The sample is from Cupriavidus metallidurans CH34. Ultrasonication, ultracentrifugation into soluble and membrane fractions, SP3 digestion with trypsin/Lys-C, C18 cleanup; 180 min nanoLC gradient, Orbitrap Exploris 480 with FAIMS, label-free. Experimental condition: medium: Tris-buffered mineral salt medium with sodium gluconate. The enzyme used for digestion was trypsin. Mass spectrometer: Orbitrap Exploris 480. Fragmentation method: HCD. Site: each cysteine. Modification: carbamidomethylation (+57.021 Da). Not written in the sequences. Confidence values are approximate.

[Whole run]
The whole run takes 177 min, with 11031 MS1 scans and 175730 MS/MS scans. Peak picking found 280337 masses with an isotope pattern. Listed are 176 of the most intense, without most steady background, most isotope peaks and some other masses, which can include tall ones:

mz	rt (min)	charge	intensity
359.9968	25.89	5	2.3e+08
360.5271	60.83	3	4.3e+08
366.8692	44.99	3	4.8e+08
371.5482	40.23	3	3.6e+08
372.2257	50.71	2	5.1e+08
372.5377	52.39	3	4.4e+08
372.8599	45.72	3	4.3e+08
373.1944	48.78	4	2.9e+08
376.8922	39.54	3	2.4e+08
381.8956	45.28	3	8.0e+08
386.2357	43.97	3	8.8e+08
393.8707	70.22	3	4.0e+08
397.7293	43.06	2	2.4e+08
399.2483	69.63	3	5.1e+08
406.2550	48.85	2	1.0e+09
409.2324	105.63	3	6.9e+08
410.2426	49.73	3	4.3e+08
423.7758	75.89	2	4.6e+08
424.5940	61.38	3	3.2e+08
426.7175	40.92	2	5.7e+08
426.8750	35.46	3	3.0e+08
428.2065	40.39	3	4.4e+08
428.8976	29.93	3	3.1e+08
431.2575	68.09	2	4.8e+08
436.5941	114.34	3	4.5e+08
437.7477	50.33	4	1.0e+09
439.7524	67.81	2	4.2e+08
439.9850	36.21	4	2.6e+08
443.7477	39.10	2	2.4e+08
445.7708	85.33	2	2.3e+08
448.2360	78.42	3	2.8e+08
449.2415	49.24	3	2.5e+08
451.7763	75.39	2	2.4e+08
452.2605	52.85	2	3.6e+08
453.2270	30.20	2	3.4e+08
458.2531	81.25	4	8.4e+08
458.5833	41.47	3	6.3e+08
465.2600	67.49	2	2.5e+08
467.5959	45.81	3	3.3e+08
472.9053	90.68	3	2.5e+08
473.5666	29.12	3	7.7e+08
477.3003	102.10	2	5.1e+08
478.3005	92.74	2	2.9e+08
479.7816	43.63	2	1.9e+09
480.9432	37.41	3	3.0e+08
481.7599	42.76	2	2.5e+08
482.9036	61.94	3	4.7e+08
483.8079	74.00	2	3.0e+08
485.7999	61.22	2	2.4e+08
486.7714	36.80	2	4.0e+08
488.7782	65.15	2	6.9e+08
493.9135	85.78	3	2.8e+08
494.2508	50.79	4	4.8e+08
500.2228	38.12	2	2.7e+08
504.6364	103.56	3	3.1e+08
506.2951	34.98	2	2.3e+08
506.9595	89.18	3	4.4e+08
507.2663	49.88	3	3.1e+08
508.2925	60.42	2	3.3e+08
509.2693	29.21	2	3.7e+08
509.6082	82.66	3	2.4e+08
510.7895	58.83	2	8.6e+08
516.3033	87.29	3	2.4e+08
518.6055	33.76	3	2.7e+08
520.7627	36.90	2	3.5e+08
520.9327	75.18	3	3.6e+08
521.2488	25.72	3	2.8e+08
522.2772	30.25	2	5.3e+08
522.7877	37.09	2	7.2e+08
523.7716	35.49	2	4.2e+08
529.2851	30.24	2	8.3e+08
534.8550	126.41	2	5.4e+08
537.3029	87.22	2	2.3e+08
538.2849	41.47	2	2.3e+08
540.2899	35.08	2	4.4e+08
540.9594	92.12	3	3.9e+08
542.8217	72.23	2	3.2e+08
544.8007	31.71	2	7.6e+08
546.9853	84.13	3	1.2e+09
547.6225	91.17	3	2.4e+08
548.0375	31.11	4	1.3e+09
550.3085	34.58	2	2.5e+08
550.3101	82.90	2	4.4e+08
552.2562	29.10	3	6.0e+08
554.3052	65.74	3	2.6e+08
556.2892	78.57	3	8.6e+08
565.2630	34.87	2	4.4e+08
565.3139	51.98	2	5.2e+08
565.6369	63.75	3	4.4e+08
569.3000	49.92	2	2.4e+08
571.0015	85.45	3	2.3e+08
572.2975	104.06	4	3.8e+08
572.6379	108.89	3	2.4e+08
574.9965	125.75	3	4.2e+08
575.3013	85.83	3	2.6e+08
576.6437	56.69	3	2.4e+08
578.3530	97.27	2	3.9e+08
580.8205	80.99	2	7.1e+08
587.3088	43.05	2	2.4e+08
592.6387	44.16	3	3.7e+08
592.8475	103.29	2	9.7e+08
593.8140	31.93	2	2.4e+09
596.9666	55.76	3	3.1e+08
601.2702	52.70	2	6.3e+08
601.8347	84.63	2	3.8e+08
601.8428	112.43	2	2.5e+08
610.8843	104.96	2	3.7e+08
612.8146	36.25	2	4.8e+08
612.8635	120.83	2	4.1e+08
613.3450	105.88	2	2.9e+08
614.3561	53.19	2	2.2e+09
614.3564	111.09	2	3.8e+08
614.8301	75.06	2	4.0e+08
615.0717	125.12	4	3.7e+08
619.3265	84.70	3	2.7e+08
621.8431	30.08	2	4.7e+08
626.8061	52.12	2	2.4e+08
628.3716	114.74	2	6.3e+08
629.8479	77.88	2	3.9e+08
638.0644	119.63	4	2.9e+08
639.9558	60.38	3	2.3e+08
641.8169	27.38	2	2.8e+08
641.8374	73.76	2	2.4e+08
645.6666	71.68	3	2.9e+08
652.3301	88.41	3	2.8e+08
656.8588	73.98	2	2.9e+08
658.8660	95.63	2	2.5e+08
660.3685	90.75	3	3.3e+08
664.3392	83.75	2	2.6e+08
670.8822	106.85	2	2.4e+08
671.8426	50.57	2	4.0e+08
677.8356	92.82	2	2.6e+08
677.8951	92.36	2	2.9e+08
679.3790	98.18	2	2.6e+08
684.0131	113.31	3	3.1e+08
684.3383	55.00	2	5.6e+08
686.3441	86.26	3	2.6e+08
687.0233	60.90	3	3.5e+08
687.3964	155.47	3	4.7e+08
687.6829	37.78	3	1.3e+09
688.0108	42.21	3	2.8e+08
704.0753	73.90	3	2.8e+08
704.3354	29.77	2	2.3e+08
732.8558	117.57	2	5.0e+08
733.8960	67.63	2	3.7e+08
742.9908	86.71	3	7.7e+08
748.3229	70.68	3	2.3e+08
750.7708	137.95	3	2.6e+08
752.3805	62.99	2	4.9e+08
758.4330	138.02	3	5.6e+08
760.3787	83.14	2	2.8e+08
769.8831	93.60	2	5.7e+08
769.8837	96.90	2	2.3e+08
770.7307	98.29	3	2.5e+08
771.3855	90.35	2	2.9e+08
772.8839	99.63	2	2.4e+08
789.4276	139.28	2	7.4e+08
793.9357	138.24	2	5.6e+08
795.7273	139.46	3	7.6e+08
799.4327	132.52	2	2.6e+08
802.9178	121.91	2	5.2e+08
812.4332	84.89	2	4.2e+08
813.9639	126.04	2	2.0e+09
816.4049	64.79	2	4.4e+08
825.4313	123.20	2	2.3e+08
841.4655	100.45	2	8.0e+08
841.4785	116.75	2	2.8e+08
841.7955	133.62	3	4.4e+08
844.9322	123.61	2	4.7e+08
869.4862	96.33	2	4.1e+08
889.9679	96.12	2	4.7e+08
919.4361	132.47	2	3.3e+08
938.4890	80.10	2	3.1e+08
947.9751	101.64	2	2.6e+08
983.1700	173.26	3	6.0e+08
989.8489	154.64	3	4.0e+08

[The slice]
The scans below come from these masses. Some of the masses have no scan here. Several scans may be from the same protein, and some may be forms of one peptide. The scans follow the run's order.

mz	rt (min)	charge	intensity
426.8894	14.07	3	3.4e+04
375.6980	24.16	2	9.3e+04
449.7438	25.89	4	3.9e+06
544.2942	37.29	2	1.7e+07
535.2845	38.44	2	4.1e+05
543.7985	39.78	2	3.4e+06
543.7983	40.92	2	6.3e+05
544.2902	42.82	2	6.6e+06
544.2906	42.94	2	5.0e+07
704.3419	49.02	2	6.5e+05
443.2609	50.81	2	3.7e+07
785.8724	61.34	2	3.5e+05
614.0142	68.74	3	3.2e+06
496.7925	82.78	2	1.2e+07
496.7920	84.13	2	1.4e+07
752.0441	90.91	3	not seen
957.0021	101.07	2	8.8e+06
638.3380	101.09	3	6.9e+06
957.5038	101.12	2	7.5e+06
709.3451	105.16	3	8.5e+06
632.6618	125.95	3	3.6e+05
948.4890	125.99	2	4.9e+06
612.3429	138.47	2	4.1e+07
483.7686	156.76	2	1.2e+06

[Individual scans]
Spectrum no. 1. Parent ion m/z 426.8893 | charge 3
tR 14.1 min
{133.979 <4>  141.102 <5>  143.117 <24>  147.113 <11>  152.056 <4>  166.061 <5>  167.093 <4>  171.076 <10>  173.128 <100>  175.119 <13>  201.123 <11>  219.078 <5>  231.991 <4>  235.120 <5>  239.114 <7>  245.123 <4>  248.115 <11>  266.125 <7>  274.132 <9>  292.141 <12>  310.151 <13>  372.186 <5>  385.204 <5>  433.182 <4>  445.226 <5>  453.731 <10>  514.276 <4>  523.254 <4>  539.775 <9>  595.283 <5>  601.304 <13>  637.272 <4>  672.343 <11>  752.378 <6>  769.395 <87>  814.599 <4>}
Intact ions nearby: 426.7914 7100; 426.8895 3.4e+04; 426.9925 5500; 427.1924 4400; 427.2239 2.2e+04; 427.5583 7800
Interpreted peaks:
- 175.12: y1 +R
- 514.28: y4 +TTH
- 601.30: y5 +S
- 672.34: y6 +A
- 769.40: y7 +P
- 385.20: y7^2
- 453.73: y8^2 +H
- 539.78: y10^2 +AT
- 201.12: b2 +SL
- 173.13: a2
- 235.12: internal HP
- 239.11: internal TH
- 292.14: internal ATH-H2O
- 310.15: internal ATH
- 595.28: internal PASTTH
Assignment: SLATHPASTTHR
Certainty: 99%
From: O-acetylhomoserine/O-acetylserine sulfhydrylase (metY, Q1LEF8)

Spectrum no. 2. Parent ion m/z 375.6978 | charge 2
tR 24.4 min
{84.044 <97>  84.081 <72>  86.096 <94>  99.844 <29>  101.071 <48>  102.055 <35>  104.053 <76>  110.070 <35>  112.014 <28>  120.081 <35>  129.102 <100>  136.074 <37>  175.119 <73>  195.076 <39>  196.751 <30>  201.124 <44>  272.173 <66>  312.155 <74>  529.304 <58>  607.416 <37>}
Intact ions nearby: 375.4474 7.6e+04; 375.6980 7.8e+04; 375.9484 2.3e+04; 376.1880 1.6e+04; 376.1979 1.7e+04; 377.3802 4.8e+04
Interpreted peaks: nothing assigned
Assignment: no peptide assigned

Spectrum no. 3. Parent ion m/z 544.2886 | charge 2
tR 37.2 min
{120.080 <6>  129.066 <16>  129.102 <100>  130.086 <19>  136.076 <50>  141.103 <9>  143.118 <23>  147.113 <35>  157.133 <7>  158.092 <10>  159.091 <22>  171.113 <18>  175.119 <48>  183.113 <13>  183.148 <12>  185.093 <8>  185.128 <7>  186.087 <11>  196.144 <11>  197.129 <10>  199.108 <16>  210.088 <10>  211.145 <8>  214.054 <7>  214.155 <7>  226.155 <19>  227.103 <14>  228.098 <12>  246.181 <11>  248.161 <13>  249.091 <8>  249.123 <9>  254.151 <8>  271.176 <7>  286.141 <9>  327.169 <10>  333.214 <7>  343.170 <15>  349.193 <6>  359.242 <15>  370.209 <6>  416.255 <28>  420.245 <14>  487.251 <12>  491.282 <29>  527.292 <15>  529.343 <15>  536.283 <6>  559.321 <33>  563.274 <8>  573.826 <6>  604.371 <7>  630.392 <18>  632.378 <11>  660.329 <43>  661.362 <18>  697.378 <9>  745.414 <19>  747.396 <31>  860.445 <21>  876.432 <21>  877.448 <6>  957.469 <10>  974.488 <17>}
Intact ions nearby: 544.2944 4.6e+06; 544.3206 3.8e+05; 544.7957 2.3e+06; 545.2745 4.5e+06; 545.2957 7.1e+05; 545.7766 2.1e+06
Interpreted peaks:
- 175.12: y1 +R
- 529.34: y5
- 630.39: y6 +T
- 745.41: y7 +N[Deamidated]
- 860.45: y8 +D
- 974.49: y9 +N
- 158.09: y1-NH3
- 957.47: y9-NH3
Assignment: INDN[Deamidated]TLAVAR
Certainty: 99%
From: O-acetylhomoserine/O-acetylserine sulfhydrylase (metY, Q1LEF8)

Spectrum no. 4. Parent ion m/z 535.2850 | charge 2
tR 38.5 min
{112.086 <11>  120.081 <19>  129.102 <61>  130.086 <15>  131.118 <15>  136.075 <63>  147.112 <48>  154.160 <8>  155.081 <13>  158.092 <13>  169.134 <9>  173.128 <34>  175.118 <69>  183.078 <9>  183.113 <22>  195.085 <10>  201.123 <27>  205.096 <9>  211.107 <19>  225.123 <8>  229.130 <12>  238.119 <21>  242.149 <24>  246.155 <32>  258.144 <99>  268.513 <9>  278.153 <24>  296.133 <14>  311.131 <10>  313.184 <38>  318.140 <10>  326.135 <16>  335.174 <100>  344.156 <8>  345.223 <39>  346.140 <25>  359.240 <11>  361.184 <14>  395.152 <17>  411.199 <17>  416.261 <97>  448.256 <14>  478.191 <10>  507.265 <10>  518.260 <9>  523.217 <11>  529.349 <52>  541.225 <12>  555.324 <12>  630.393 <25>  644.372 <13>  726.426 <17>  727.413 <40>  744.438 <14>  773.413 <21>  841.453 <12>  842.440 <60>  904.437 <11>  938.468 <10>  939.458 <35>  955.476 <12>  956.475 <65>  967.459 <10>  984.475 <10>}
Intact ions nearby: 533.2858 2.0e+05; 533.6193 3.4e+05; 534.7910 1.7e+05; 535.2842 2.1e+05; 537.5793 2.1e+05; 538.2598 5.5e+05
Against scan 3, the neutral mass is about 18.01 Da lighter. The peaks in common include scan 3's y1, y5 and y6. Shifted by that mass: that scan's y9 to 956.48.
Interpreted peaks:
- 175.12: y1 +R
- 246.16: y2 +A
- 345.22: y3 +V
- 416.26: y4 +A
- 529.35: y5 +L
- 630.39: y6 +T
- 744.44: y7 +N
- 956.48: y9 +N[Ammonia-loss]D
- 211.11: b2 +IN[Ammonia-loss]
- 326.14: b3 +D
- 541.23: b5 +NT
- 158.09: y1-NH3
- 229.13: y2-NH3
- 726.43: y7-H2O
- 727.41: y7-NH3
- 841.45: y8-H2O
- 842.44: y8-NH3
- 938.47: y9-H2O
- 939.46: y9-NH3
- 523.22: b5-H2O
- 183.11: a2
- 242.15: internal AVA
- 112.09: immonium R-NH3
Assignment: IN[Ammonia-loss]DNTLAVAR
Certainty: 55%
Could also be: INDN[Ammonia-loss]TLAVAR 15%
Localization is not certain.
From: O-acetylhomoserine/O-acetylserine sulfhydrylase (metY, Q1LEF8), if the peptide is right

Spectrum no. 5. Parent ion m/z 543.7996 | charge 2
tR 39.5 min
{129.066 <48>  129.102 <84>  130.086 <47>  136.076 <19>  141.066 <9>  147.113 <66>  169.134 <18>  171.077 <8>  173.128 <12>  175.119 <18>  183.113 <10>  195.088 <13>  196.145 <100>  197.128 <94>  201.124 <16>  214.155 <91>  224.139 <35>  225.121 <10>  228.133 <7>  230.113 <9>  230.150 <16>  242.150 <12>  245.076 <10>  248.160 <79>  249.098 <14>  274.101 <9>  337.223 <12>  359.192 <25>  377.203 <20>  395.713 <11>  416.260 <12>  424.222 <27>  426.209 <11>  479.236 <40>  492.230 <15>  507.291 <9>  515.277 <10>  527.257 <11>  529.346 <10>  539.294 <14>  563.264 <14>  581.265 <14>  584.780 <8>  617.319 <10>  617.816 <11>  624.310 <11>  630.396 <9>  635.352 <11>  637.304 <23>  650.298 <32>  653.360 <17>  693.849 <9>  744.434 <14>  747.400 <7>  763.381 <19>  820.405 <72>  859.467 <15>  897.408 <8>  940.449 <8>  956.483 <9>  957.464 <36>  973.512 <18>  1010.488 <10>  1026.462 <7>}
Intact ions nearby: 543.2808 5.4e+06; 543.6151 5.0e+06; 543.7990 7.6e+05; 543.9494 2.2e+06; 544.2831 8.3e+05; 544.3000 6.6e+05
Relative to scan 3, the neutral mass is about 0.98 Da lighter. Recurring here: that scan's y1, y5 and y6. Shifted by that mass: scan 3's y7 to 744.43, y8 to 859.47, y9 to 973.51.
Interpreted peaks:
- 175.12: y1 +R
- 416.26: y4 +AVA
- 529.35: y5 +L
- 630.40: y6 +T
- 744.43: y7 +N
- 859.47: y8 +D
- 973.51: y9 +N
- 228.13: b2 +IN
- 956.48: y9-NH3
Assignment: INDNTLAVAR
Certainty: 90%
From: O-acetylhomoserine/O-acetylserine sulfhydrylase (metY, Q1LEF8)
Likely co-fragmented peptide: QILSTQHGLSADETK (3+), giving y1 147.11, b2 242.15, y2 248.16, y3 377.20, y4 492.23, y5 563.26, y6 650.30, y7 763.38, y8 820.41, y9 957.46

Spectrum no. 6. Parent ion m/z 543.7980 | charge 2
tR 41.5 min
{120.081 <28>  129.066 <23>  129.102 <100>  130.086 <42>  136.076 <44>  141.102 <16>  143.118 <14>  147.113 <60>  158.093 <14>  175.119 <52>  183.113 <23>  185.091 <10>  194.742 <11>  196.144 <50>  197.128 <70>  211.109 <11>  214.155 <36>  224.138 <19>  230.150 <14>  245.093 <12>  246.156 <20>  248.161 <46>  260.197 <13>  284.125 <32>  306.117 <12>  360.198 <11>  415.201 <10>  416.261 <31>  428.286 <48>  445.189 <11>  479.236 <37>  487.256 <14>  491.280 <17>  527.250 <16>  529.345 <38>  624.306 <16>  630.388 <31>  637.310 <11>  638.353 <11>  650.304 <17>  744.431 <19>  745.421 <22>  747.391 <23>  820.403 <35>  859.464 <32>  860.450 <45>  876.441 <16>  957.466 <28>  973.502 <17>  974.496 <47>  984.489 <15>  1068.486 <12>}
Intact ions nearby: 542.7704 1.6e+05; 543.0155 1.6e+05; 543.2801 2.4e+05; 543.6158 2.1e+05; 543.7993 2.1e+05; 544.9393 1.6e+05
Same precursor as scan 5, but 2 min later. The peaks in common include that scan's y1, y4, y5, y6, y7, y8 and y9.
Interpreted peaks:
- 175.12: y1 +R
- 246.16: y2 +A
- 416.26: y4 +AV
- 529.35: y5 +L
- 630.39: y6 +T
- 744.43: y7 +N
- 859.46: y8 +D
- 973.50: y9 +N
- 487.26: y9^2
- 158.09: y1-NH3
- 211.11: b2-NH3
Assignment: INDNTLAVAR
Certainty: 99%
From: O-acetylhomoserine/O-acetylserine sulfhydrylase (metY, Q1LEF8)

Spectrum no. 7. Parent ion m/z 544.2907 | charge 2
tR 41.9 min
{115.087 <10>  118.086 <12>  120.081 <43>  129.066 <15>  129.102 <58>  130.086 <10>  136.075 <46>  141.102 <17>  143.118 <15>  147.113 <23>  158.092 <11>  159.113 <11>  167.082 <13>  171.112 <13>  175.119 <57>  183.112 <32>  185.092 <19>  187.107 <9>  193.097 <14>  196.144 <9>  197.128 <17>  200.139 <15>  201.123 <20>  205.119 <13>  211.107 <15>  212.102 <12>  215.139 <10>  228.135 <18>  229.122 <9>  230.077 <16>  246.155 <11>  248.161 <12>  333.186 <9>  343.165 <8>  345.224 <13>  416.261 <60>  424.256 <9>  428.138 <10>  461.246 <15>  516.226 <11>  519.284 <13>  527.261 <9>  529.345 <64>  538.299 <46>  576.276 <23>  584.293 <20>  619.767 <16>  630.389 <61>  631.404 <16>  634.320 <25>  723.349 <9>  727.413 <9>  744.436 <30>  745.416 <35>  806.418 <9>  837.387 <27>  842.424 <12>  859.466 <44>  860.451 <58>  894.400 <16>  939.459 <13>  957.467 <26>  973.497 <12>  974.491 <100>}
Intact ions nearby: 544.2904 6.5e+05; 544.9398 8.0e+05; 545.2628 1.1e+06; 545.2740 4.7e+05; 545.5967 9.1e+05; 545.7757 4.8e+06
Same precursor as scan 3, but 5 min later. Shared peaks include that scan's y1, y5, y6, y7, y8 and y9.
Interpreted peaks:
- 175.12: y1 +R
- 246.16: y2 +A
- 345.22: y3 +V
- 416.26: y4 +A
- 529.35: y5 +L
- 630.39: y6 +T
- 745.42: y7 +N[Deamidated]
- 860.45: y8 +D
- 974.49: y9 +N
- 228.14: b2 +IN
- 343.17: b3 +D
- 842.42: b8
- 158.09: y1-NH3
- 727.41: y7-H2O
- 957.47: y9-NH3
- 211.11: b2-NH3
- 200.14: a2
- 143.12: internal AV-CO
- 171.11: internal AV
- 197.13: internal TL-H2O
- 215.14: internal TL
- 230.08: internal ND
Assignment: INDN[Deamidated]TLAVAR
Certainty: 98%
From: O-acetylhomoserine/O-acetylserine sulfhydrylase (metY, Q1LEF8)

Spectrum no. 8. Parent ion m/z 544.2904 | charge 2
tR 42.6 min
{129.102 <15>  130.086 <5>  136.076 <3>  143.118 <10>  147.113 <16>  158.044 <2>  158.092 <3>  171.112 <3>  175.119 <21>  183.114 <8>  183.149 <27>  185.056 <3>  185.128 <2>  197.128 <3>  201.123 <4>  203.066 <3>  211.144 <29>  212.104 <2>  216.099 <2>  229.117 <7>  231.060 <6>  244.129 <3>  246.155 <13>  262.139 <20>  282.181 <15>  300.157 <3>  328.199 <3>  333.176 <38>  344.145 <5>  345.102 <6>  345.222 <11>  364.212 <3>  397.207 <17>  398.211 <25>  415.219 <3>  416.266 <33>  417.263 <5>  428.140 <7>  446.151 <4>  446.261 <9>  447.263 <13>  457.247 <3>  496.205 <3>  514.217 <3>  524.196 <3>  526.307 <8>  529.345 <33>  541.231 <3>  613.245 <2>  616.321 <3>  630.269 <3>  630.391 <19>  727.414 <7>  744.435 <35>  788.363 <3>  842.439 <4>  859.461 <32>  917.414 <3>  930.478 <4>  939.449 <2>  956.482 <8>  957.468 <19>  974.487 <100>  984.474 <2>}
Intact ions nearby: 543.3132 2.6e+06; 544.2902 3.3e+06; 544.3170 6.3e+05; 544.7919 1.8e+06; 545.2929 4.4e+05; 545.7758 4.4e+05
Same precursor as scan 7. A modification may sit on another residue here, which would move the fragments between the two sites. Shared peaks include that scan's y1, y2, y3, y5, y6 and y9.
Interpreted peaks:
- 175.12: y1 +R
- 246.16: y2 +A
- 345.22: y3 +V
- 529.35: y5 +LA
- 630.39: y6 +T
- 744.44: y7 +N
- 859.46: y8 +D
- 974.49: y9 +N[Deamidated]
- 229.12: b2 +IN[Deamidated]
- 344.15: b3 +D
- 158.09: y1-NH3
- 328.20: y3-NH3
- 727.41: y7-NH3
- 364.21: y7-NH3^2
- 956.48: y9-H2O
- 957.47: y9-NH3
- 201.12: a2
- 143.12: internal AV-CO
- 171.11: internal AV
- 185.13: internal LA
- 203.07: internal N[Deamidated]D-CO
- 216.10: internal NT
- 231.06: internal N[Deamidated]D
- 345.10: internal N[Deamidated]DN
- 446.15: internal N[Deamidated]DNT
Assignment: IN[Deamidated]DNTLAVAR
Certainty: 99%
From: O-acetylhomoserine/O-acetylserine sulfhydrylase (metY, Q1LEF8)

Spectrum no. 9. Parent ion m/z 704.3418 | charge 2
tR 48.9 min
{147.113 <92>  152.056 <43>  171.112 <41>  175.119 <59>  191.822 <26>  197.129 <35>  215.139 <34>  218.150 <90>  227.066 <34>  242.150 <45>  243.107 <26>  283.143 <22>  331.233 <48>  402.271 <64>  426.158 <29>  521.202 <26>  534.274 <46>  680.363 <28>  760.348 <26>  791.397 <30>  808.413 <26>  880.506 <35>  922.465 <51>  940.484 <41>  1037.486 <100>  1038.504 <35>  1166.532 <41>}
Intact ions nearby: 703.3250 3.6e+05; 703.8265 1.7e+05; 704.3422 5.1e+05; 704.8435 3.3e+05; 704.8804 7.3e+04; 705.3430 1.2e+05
Interpreted peaks:
- 147.11: y1 +K
- 218.15: y2 +A
- 331.23: y3 +L
- 402.27: y4 +A
- 680.36: y6 +DY
- 808.41: y7 +Q
- 922.47: y8 +N
- 1037.49: y9 +D
- 1166.53: y10 +E
- 242.15: b3 +AGL
- 791.40: y7-NH3
- 171.11: internal GL
- 243.11: internal NQ
- 521.20: internal NQDY
Assignment: AGLEDNQDYALAK
Certainty: 99%
From: O-acetylhomoserine/O-acetylserine sulfhydrylase (metY, Q1LEF8)

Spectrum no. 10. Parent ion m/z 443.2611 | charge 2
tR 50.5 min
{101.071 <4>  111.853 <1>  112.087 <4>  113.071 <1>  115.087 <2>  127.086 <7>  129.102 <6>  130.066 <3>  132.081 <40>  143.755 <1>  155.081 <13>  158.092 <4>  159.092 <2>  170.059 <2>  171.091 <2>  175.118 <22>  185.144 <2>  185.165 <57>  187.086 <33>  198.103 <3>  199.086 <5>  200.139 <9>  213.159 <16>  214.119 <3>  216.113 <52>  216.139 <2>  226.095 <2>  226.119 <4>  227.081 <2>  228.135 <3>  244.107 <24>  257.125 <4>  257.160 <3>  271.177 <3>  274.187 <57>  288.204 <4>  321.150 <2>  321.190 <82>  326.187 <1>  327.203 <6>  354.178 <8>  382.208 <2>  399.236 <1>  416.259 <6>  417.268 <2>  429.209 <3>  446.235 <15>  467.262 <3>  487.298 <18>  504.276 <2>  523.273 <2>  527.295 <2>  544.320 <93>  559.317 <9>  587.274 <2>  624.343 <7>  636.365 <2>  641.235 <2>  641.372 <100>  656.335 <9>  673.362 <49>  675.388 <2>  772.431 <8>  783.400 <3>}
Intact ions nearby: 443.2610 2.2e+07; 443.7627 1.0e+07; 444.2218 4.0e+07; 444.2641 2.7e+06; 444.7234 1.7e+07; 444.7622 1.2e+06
Interpreted peaks:
- 175.12: y1 +R
- 274.19: y2 +V
- 446.24: y4 +GD
- 559.32: y5 +I
- 673.36: y6 +N
- 772.43: y7 +V
- 213.16: b2 +LV
- 327.20: b3 +N
- 158.09: y1-NH3
- 257.16: y2-NH3
- 429.21: y4-NH3
- 656.34: y6-NH3
- 185.17: a2
- 112.09: immonium R-NH3
Assignment: LVNIGDVR
Certainty: 95%
From: O-acetylhomoserine/O-acetylserine sulfhydrylase (metY, Q1LEF8)
Likely co-fragmented peptide: GWPGAQLR (2+), giving b2 244.11, y2 288.20, y3 416.26, y4 487.30, y5 544.32, y6 641.37

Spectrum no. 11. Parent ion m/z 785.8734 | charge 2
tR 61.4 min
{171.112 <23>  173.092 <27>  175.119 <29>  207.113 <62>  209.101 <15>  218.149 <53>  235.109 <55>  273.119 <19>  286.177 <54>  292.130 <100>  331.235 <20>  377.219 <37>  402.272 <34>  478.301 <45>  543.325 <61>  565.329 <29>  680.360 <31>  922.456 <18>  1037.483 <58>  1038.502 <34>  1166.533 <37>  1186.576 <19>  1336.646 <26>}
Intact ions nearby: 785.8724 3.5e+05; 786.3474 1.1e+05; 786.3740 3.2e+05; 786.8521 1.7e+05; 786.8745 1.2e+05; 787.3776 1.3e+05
Relative to scan 9, this peptide measures about 163.06 Da heavier. The peaks in common include scan 9's y2, y3, y4, y6, y8, y9 and y10.
Interpreted peaks:
- 218.15: y2 +AK
- 331.24: y3 +L
- 402.27: y4 +A
- 565.33: y5 +Y
- 680.36: y6 +D
- 922.46: y8 +NQ
- 1037.48: y9 +D
- 1166.53: y10 +E
- 1336.65: y12 +GL
- 235.11: b2 +YA
- 292.13: b3 +G
- 207.11: a2
- 171.11: internal GL
Assignment: YAGLEDNQDYALAK
Certainty: 99%
From: O-acetylhomoserine/O-acetylserine sulfhydrylase (metY, Q1LEF8)

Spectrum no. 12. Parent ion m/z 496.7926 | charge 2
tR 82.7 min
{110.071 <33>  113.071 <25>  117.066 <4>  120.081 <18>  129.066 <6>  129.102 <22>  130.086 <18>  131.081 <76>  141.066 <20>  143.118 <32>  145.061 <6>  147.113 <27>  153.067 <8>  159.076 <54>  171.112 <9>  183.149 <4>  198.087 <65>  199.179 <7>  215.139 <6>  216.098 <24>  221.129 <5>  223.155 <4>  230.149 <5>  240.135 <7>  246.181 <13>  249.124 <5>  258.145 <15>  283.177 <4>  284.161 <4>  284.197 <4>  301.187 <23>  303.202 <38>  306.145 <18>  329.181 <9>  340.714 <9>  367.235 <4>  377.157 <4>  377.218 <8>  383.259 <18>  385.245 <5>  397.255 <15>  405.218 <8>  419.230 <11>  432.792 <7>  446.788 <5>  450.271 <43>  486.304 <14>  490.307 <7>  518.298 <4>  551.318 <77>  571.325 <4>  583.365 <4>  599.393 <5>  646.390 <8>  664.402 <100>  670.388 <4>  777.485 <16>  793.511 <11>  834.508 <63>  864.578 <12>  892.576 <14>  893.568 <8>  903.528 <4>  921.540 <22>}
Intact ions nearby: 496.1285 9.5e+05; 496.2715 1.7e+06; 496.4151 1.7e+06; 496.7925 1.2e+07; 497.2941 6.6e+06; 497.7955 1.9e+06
Interpreted peaks:
- 147.11: y1 +K
- 246.18: y2 +V
- 303.20: y3 +G
- 450.27: y4 +F
- 551.32: y5 +T
- 664.40: y6 +L
- 777.49: y7 +L
- 834.51: y8 +G
- 921.54: y9 +S
- 159.08: b2 +AS
- 216.10: b3 +G
- 329.18: b4 +L
- 129.10: y1-H2O
- 130.09: y1-NH3
- 646.39: y6-H2O
- 903.53: y9-H2O
- 141.07: b2-H2O
- 198.09: b3-H2O
- 131.08: a2
- 301.19: a4
- 117.07: internal SG-CO
- 143.12: internal GL-CO
- 145.06: internal SG
- 171.11: internal GL
- 215.14: internal LT
- 221.13: internal TF-CO
- 240.14: internal SGL-H2O
- 249.12: internal TF
- 258.15: internal SGL
- 284.20: internal GLL
- 306.15: internal TFG
- 385.25: internal GLLT
- 419.23: internal LTFG
- 120.08: immonium F
Assignment: ASGLLTFGVK
Certainty: 99%
From: O-acetylhomoserine/O-acetylserine sulfhydrylase (metY, Q1LEF8)

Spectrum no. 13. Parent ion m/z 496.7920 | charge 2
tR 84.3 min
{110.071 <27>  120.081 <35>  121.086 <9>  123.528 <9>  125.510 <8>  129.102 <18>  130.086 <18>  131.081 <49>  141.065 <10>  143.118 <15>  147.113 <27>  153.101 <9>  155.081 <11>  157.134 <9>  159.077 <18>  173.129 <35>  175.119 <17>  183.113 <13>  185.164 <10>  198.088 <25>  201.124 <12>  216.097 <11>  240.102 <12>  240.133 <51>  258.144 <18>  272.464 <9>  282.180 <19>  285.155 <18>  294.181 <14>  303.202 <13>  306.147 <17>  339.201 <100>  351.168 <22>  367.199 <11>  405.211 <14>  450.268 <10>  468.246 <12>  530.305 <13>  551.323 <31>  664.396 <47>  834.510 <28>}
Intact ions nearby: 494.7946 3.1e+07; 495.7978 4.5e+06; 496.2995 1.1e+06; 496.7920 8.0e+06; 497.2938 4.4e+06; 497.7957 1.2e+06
The same precursor as scan 12, but 2 min later. Recurring here: scan 12's b2, b3, y1, y3, y4, y5, y6 and y8.
Interpreted peaks:
- 147.11: y1 +K
- 303.20: y3 +GV
- 450.27: y4 +F
- 551.32: y5 +T
- 664.40: y6 +L
- 834.51: y8 +GL
- 159.08: b2 +AS
- 216.10: b3 +G
- 129.10: y1-H2O
- 130.09: y1-NH3
- 141.07: b2-H2O
- 198.09: b3-H2O
- 131.08: a2
- 240.13: internal SGL-H2O
- 258.14: internal SGL
- 306.15: internal TFG
- 405.21: internal TFGV
- 120.08: immonium F
- 121.09: immonium F isotope
Assignment: ASGLLTFGVK
Certainty: 99%
From: O-acetylhomoserine/O-acetylserine sulfhydrylase (metY, Q1LEF8)

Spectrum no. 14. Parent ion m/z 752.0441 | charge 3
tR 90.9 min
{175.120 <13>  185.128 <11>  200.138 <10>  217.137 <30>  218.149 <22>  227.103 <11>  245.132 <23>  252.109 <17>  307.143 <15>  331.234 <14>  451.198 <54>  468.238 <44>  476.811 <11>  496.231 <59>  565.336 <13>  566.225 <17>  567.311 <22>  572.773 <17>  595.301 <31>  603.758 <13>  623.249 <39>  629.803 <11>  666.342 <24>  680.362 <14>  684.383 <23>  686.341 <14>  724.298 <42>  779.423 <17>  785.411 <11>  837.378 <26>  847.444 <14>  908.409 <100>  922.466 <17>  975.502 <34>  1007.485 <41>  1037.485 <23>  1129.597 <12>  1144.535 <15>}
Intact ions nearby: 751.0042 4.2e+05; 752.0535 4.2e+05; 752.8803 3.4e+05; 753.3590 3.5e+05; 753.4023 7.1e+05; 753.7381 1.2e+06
Relative to scan 11, this peptide measures about 683.38 Da heavier. The peaks in common include that scan's y2, y3, y5, y6, y8 and y9. Moved by the same mass: that scan's b3 to 975.50 (b9 here).
Interpreted peaks:
- 218.15: y2 +AK
- 331.23: y3 +L
- 565.34: y5 +YA
- 680.36: y6 +D
- 922.47: y8 +NQ
- 1037.49: y9 +D
- 684.38: b6
- 847.44: b7 +Y
- 975.50: b9 +AG
- 200.14: y2-H2O
Assignment: KVGWVNYAGLEDNQDYALAK
Certainty: 90%
From: O-acetylhomoserine/O-acetylserine sulfhydrylase (metY, Q1LEF8)

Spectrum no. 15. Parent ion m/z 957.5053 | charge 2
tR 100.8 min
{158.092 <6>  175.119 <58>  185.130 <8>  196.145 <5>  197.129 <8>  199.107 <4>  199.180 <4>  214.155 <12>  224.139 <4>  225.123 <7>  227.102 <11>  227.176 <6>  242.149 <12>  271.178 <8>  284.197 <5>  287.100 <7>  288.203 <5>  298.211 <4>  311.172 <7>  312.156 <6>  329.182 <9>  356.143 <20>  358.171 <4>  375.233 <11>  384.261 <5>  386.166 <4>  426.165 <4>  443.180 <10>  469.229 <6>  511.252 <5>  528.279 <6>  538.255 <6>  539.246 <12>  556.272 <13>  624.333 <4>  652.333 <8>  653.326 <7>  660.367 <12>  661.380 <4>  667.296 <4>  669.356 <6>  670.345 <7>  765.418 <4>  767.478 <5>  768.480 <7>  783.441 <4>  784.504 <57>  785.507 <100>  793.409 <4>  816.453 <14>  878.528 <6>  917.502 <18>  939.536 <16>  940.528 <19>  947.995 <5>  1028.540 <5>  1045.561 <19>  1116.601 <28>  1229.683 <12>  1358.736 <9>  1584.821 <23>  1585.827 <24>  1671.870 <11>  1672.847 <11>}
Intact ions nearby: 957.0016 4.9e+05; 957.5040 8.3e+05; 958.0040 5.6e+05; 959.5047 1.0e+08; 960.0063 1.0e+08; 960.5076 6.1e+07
Interpreted peaks:
- 175.12: y1 +R
- 375.23: y3 +TV
- 660.37: y6 +GLD
- 816.45: y8 +GV
- 917.50: y9 +T
- 1045.56: y10 +Q
- 1116.60: y11 +A
- 1229.68: y12 +L
- 1358.74: y13 +E
- 1584.82: y15 +PE
- 1671.87: y16 +S
- 242.15: b2 +QL
- 329.18: b3 +S
- 158.09: y1-NH3
- 1028.54: y10-NH3
- 224.14: b2-H2O
- 225.12: b2-NH3
- 311.17: b3-H2O
- 312.16: b3-NH3
- 538.26: b5-NH3
- 667.30: b6-NH3
- 214.16: a2
- 948.00: p-H2O^2
- 356.14: internal PEE
- 358.17: internal AQTG
- 469.23: internal PEEL
- 1585.83: y15 isotope
Assignment: QLSPEELAQTGVGLDTVR with an M+1 precursor
Certainty: 99%
From: O-acetylhomoserine/O-acetylserine sulfhydrylase (metY, Q1LEF8)

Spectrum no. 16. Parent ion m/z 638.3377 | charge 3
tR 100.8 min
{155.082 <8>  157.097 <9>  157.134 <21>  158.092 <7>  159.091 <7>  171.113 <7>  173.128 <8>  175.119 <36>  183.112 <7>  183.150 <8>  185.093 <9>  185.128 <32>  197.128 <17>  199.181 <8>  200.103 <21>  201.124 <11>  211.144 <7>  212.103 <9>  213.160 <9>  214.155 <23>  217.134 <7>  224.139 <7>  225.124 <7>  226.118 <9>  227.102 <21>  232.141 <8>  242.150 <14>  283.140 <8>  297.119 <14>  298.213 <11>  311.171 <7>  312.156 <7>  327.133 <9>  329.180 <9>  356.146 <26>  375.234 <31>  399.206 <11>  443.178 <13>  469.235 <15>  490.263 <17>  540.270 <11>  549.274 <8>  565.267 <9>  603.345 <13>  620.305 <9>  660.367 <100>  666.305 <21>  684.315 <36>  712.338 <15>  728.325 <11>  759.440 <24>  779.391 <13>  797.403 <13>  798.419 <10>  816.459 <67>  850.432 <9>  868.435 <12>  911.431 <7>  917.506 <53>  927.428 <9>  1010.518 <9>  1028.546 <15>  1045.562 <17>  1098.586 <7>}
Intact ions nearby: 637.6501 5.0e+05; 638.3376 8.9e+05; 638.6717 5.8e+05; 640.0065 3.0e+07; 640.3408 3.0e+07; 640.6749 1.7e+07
Interpreted peaks:
- 175.12: y1 +R
- 375.23: y3 +TV
- 490.26: y4 +D
- 603.35: y5 +L
- 660.37: y6 +G
- 759.44: y7 +V
- 816.46: y8 +G
- 917.51: y9 +T
- 1045.56: y10 +Q
- 242.15: b2 +QL
- 329.18: b3 +S
- 684.32: b6 +PEE
- 797.40: b7 +L
- 868.44: b8 +A
- 158.09: y1-NH3
- 1028.55: y10-NH3
- 1098.59: y11-H2O
- 224.14: b2-H2O
- 225.12: b2-NH3
- 311.17: b3-H2O
- 312.16: b3-NH3
- 666.31: b6-H2O
- 779.39: b7-H2O
- 850.43: b8-H2O
- 214.16: a2
- 157.10: internal GV
- 157.13: internal LA-CO
- 171.11: internal GL
- 173.13: internal LS-CO
- 183.11: internal LS-H2O
- 185.09: internal SP
- 185.13: internal LA
- 200.10: internal AQ
- 201.12: internal LS
- 227.10: internal PE
- 356.15: internal PEE
- 443.18: internal SPEE
Assignment: QLSPEELAQTGVGLDTVR
Certainty: 99%
From: O-acetylhomoserine/O-acetylserine sulfhydrylase (metY, Q1LEF8)

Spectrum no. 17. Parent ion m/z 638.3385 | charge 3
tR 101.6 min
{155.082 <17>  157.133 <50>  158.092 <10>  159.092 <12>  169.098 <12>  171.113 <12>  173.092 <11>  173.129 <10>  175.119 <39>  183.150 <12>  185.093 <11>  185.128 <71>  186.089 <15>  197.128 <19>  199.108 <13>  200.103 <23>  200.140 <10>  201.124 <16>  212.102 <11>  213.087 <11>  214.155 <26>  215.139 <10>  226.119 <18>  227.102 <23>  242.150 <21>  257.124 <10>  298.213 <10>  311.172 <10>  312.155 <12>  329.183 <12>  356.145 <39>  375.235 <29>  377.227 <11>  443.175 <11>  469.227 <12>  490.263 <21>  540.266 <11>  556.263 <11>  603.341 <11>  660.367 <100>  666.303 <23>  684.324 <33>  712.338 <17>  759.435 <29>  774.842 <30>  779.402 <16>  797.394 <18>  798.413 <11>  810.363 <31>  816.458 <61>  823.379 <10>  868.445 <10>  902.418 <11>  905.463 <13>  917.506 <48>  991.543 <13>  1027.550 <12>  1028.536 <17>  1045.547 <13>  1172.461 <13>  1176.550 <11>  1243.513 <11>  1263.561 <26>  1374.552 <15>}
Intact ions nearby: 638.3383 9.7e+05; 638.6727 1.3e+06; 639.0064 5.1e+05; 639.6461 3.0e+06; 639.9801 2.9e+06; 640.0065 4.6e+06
Same precursor as scan 16. The peaks in common include scan 16's y1, y3, y4, y5, y6, y7, y8 and y9.
Interpreted peaks:
- 175.12: y1 +R
- 375.24: y3 +TV
- 490.26: y4 +D
- 603.34: y5 +L
- 660.37: y6 +G
- 759.44: y7 +V
- 816.46: y8 +G
- 917.51: y9 +T
- 242.15: b2 +QL
- 329.18: b3 +S
- 684.32: b6 +PEE
- 868.45: b8 +LA
- 158.09: y1-NH3
- 1027.55: y10-H2O
- 1028.54: y10-NH3
- 311.17: b3-H2O
- 312.16: b3-NH3
- 666.30: b6-H2O
- 214.16: a2
- 157.13: internal LA-CO
- 171.11: internal GL
- 173.13: internal LS-CO
- 185.09: internal SP
- 185.13: internal LA
- 199.11: internal PE-CO
- 200.10: internal AQ
- 201.12: internal LS
- 227.10: internal PE
- 356.15: internal PEE
- 443.18: internal SPEE
- 469.23: internal PEEL
- 540.27: internal PEELA
Assignment: QLSPEELAQTGVGLDTVR
Certainty: 99%
From: O-acetylhomoserine/O-acetylserine sulfhydrylase (metY, Q1LEF8)

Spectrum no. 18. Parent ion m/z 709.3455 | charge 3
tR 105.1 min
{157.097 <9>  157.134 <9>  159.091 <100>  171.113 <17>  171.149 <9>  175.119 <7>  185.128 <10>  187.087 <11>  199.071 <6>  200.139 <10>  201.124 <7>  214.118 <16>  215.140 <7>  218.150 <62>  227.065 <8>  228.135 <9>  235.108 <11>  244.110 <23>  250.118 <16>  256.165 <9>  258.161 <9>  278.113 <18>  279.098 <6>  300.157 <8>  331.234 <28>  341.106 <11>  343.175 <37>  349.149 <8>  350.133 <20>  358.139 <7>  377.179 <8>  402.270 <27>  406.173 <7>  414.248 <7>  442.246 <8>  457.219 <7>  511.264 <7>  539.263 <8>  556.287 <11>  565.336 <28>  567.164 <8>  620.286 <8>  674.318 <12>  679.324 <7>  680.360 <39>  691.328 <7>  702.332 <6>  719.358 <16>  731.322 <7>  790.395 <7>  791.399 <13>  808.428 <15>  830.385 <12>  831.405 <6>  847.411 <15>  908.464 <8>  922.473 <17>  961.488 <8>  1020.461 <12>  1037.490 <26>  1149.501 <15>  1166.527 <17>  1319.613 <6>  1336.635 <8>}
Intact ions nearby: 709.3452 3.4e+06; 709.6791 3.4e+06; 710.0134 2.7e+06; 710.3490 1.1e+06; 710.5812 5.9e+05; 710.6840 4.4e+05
Relative to scan 14, the neutral mass is about 128.10 Da lighter. The peaks in common include that scan's y2, y3, y5, y6, y8 and y9. Moved by the same mass: scan 14's b6 to 556.29 (b5 here), b7 to 719.36 (b6 here), b9 to 847.41 (b8 here).
Interpreted peaks:
- 218.15: y2 +AK
- 331.23: y3 +L
- 402.27: y4 +A
- 565.34: y5 +Y
- 680.36: y6 +D
- 808.43: y7 +Q
- 922.47: y8 +N
- 1037.49: y9 +D
- 1166.53: y10 +E
- 1336.64: y12 +GL
- 157.10: b2 +VG
- 343.18: b3 +W
- 442.25: b4 +V
- 556.29: b5 +N
- 719.36: b6 +Y
- 790.40: b7 +A
- 847.41: b8 +G
- 200.14: y2-H2O
- 201.12: y2-NH3
- 791.40: y7-NH3
- 1020.46: y9-NH3
- 1149.50: y10-NH3
- 1319.61: y12-NH3
- 539.26: b5-NH3
- 702.33: b6-NH3
- 830.39: b8-NH3
- 414.25: a4
- 157.13: internal AL-CO
- 171.11: internal GL
- 185.13: internal AL
- 214.12: internal VN
- 235.11: internal YA
- 244.11: internal GW
- 250.12: internal NY-CO
- 256.17: internal ALA
- 278.11: internal NY
- 279.10: internal DY
- 300.16: internal GLE
- 349.15: internal NYA
- 350.13: internal DYA
- 358.14: internal DNQ
- 377.18: internal VNY
- 406.17: internal NYAG
- 457.22: internal GWVN
- 159.09: immonium W
Assignment: VGWVNYAGLEDNQDYALAK
Certainty: 99%
From: O-acetylhomoserine/O-acetylserine sulfhydrylase (metY, Q1LEF8)

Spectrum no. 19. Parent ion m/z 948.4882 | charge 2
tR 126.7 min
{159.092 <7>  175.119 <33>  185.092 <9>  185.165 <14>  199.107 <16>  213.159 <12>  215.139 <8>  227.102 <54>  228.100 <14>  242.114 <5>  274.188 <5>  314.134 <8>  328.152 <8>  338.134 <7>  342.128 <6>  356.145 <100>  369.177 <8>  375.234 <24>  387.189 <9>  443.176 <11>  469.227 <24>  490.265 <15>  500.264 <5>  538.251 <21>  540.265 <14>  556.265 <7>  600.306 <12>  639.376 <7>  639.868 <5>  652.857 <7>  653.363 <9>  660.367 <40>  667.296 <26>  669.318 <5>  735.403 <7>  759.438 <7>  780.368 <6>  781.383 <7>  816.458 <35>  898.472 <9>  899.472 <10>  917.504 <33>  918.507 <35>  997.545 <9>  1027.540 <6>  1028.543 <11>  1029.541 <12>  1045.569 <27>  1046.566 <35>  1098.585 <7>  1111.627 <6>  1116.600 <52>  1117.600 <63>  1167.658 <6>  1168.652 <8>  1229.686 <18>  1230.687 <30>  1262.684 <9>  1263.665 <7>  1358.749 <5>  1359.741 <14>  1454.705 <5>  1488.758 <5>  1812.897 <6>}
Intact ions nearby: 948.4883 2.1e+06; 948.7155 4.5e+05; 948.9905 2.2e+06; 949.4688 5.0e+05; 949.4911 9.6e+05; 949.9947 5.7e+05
Against scan 16, the neutral mass is about 17.03 Da lighter. Recurring here: scan 16's y1, y3, y4, y6, y7, y8, y9 and y10. Shifted by that mass: scan 16's b6 to 667.30, b7 to 780.37.
Interpreted peaks:
- 175.12: y1 +R
- 274.19: y2 +V
- 375.23: y3 +T
- 490.27: y4 +D
- 660.37: y6 +GL
- 759.44: y7 +V
- 816.46: y8 +G
- 917.50: y9 +T
- 1045.57: y10 +Q
- 1116.60: y11 +A
- 1229.69: y12 +L
- 1358.75: y13 +E
- 538.25: b5
- 667.30: b6 +E
- 780.37: b7 +L
- 1027.54: y10-H2O
- 1028.54: y10-NH3
- 1098.59: y11-H2O
- 314.13: internal SPE
- 338.13: internal PEE-H2O
- 356.15: internal PEE
- 387.19: internal GLDT
- 443.18: internal SPEE
- 469.23: internal PEEL
- 540.27: internal PEELA
- 918.51: y9 isotope
- 1029.54: y10-NH3 isotope
- 1046.57: y10 isotope
- 1117.60: y11 isotope
Assignment: [Gln->pyro-Glu]-QLSPEELAQTGVGLDTVR
Certainty: 99%
From: O-acetylhomoserine/O-acetylserine sulfhydrylase (metY, Q1LEF8)

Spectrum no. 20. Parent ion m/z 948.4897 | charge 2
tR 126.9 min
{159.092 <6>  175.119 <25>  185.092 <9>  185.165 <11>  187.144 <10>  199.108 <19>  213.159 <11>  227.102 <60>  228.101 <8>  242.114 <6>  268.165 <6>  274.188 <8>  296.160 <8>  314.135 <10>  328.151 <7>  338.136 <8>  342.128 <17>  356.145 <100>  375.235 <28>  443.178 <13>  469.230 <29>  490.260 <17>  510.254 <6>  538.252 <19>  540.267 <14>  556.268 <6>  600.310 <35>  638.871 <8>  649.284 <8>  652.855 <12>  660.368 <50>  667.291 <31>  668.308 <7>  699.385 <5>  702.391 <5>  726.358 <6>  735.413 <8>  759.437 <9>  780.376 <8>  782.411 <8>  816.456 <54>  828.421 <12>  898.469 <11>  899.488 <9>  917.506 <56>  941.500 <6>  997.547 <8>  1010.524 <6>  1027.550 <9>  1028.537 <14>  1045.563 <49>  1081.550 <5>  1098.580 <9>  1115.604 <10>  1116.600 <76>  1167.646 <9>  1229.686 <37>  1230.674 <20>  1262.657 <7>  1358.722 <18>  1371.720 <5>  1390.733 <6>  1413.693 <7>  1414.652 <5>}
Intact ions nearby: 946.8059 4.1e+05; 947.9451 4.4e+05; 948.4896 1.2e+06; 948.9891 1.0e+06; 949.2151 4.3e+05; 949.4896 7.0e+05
Same precursor as scan 19 and at about the same time. Recurring here: that scan's y6, y7, y8, y9, y10, y11, y12 and y13.
Interpreted peaks:
- 175.12: y1 +R
- 274.19: y2 +V
- 375.24: y3 +T
- 490.26: y4 +D
- 660.37: y6 +GL
- 759.44: y7 +V
- 816.46: y8 +G
- 917.51: y9 +T
- 1045.56: y10 +Q
- 1116.60: y11 +A
- 1229.69: y12 +L
- 1358.72: y13 +E
- 538.25: b5
- 667.29: b6 +E
- 780.38: b7 +L
- 899.49: y9-H2O
- 1027.55: y10-H2O
- 1028.54: y10-NH3
- 1098.58: y11-H2O
- 649.28: b6-H2O
- 510.25: a5
- 185.09: internal SP
- 199.11: internal PE-CO
- 227.10: internal PE
- 314.14: internal SPE
- 338.14: internal PEE-H2O
- 356.15: internal PEE
- 443.18: internal SPEE
- 469.23: internal PEEL
- 540.27: internal PEELA
Assignment: [Gln->pyro-Glu]-QLSPEELAQTGVGLDTVR
Certainty: 99%
From: O-acetylhomoserine/O-acetylserine sulfhydrylase (metY, Q1LEF8)

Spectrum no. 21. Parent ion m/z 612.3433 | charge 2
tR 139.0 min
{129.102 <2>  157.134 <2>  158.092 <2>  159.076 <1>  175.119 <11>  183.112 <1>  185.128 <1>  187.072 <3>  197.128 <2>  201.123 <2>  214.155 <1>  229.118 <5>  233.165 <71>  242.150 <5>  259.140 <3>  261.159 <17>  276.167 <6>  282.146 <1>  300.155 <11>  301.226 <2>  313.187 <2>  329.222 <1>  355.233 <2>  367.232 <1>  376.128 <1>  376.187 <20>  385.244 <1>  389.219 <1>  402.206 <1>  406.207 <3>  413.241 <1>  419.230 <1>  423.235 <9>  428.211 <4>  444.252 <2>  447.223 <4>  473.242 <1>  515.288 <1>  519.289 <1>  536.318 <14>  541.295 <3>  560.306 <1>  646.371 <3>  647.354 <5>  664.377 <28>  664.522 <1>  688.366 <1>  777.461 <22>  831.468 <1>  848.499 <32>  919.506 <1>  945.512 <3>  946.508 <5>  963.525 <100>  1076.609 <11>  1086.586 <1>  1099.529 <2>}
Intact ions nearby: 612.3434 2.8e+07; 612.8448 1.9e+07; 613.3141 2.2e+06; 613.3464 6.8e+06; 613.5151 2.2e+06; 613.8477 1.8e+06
Interpreted peaks:
- 175.12: y1 +R
- 276.17: y2 +T
- 423.24: y3 +F
- 536.32: y4 +L
- 664.38: y5 +Q
- 777.46: y6 +L
- 848.50: y7 +A
- 963.53: y8 +D
- 1076.61: y9 +L
- 261.16: b2 +FL
- 376.19: b3 +D
- 447.22: b4 +A
- 560.31: b5 +L
- 688.37: b6 +Q
- 158.09: y1-NH3
- 259.14: y2-NH3
- 406.21: y3-NH3
- 519.29: y4-NH3
- 646.37: y5-H2O
- 647.35: y5-NH3
- 831.47: y7-NH3
- 945.51: y8-H2O
- 233.17: a2
- 419.23: a4
- 157.13: internal AL-CO
- 159.08: internal DA-CO
- 185.13: internal AL
- 187.07: internal DA
- 201.12: internal LD-CO
- 214.16: internal LQ-CO
- 229.12: internal LD
- 242.15: internal LQ
- 300.16: internal LDA
- 313.19: internal ALQ
- 355.23: internal LQL
- 389.22: internal QLF
- 413.24: internal LDAL
- 428.21: internal DALQ
Assignment: FLDALQLFTR
Certainty: 99%
From: O-acetylhomoserine/O-acetylserine sulfhydrylase (metY, Q1LEF8)

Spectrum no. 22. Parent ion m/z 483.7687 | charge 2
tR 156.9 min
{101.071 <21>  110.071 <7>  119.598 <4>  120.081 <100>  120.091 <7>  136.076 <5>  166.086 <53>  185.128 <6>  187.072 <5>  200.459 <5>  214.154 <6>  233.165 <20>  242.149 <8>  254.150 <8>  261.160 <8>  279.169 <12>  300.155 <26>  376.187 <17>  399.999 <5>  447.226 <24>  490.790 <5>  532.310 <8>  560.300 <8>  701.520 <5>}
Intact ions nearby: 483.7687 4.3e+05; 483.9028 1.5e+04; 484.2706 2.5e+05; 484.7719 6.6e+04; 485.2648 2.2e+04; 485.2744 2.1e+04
Compared with scan 21, this peptide measures about 257.15 Da lighter. Shared peaks include scan 21's b2, b3, b4 and b5. Shifted by that mass: scan 21's y3 to 166.09 (y1 here), y4 to 279.17 (y2 here).
Interpreted peaks:
- 166.09: y1 +F
- 279.17: y2 +L
- 261.16: b2 +FL
- 376.19: b3 +D
- 447.23: b4 +A
- 560.30: b5 +L
- 233.17: a2
- 532.31: a5
- 185.13: internal AL
- 187.07: internal DA
- 214.15: internal LQ-CO
- 242.15: internal LQ
- 300.16: internal LDA
- 101.07: immonium Q
- 120.08: immonium F
Assignment: FLDALQLF
Certainty: 99%
From: O-acetylhomoserine/O-acetylserine sulfhydrylase (metY, Q1LEF8)

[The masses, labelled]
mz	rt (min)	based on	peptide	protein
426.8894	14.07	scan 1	SLATHPASTTHR	metY
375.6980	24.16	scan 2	unknown	-
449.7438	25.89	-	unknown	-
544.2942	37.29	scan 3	INDN[Deamidated]TLAVAR	metY
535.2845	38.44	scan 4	IN[Ammonia-loss]DNTLAVAR (uncertain)	metY, if the peptide is right
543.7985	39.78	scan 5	INDNTLAVAR	metY
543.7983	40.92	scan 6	INDNTLAVAR	metY
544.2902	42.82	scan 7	INDN[Deamidated]TLAVAR	metY
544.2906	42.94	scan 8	IN[Deamidated]DNTLAVAR	metY
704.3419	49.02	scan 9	AGLEDNQDYALAK	metY
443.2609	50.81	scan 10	LVNIGDVR	metY
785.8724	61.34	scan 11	YAGLEDNQDYALAK	metY
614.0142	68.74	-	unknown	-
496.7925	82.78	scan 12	ASGLLTFGVK	metY
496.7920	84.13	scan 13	ASGLLTFGVK	metY
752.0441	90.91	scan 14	KVGWVNYAGLEDNQDYALAK	metY
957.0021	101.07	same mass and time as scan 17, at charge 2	QLSPEELAQTGVGLDTVR	metY
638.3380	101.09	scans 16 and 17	QLSPEELAQTGVGLDTVR	metY
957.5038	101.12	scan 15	QLSPEELAQTGVGLDTVR with an M+1 precursor	metY
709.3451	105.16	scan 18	VGWVNYAGLEDNQDYALAK	metY
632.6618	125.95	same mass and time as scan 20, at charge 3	[Gln->pyro-Glu]-QLSPEELAQTGVGLDTVR	metY
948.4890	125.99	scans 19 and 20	[Gln->pyro-Glu]-QLSPEELAQTGVGLDTVR	metY
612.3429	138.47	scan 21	FLDALQLFTR	metY
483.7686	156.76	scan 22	FLDALQLF	metY

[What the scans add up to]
- Scans 1, 3, 5, 6, 7, 8, 9, 10, 11, 12, 13, 14, 15, 16, 17, 18, 19, 20, 21 and 22: 11 peptides of O-acetylhomoserine/O-acetylserine sulfhydrylase (metY, Q1LEF8). These scans cover residues 298-307, 314-333, 340-349 and 362-409 of its 431 residues. Scan 4 may belong here too.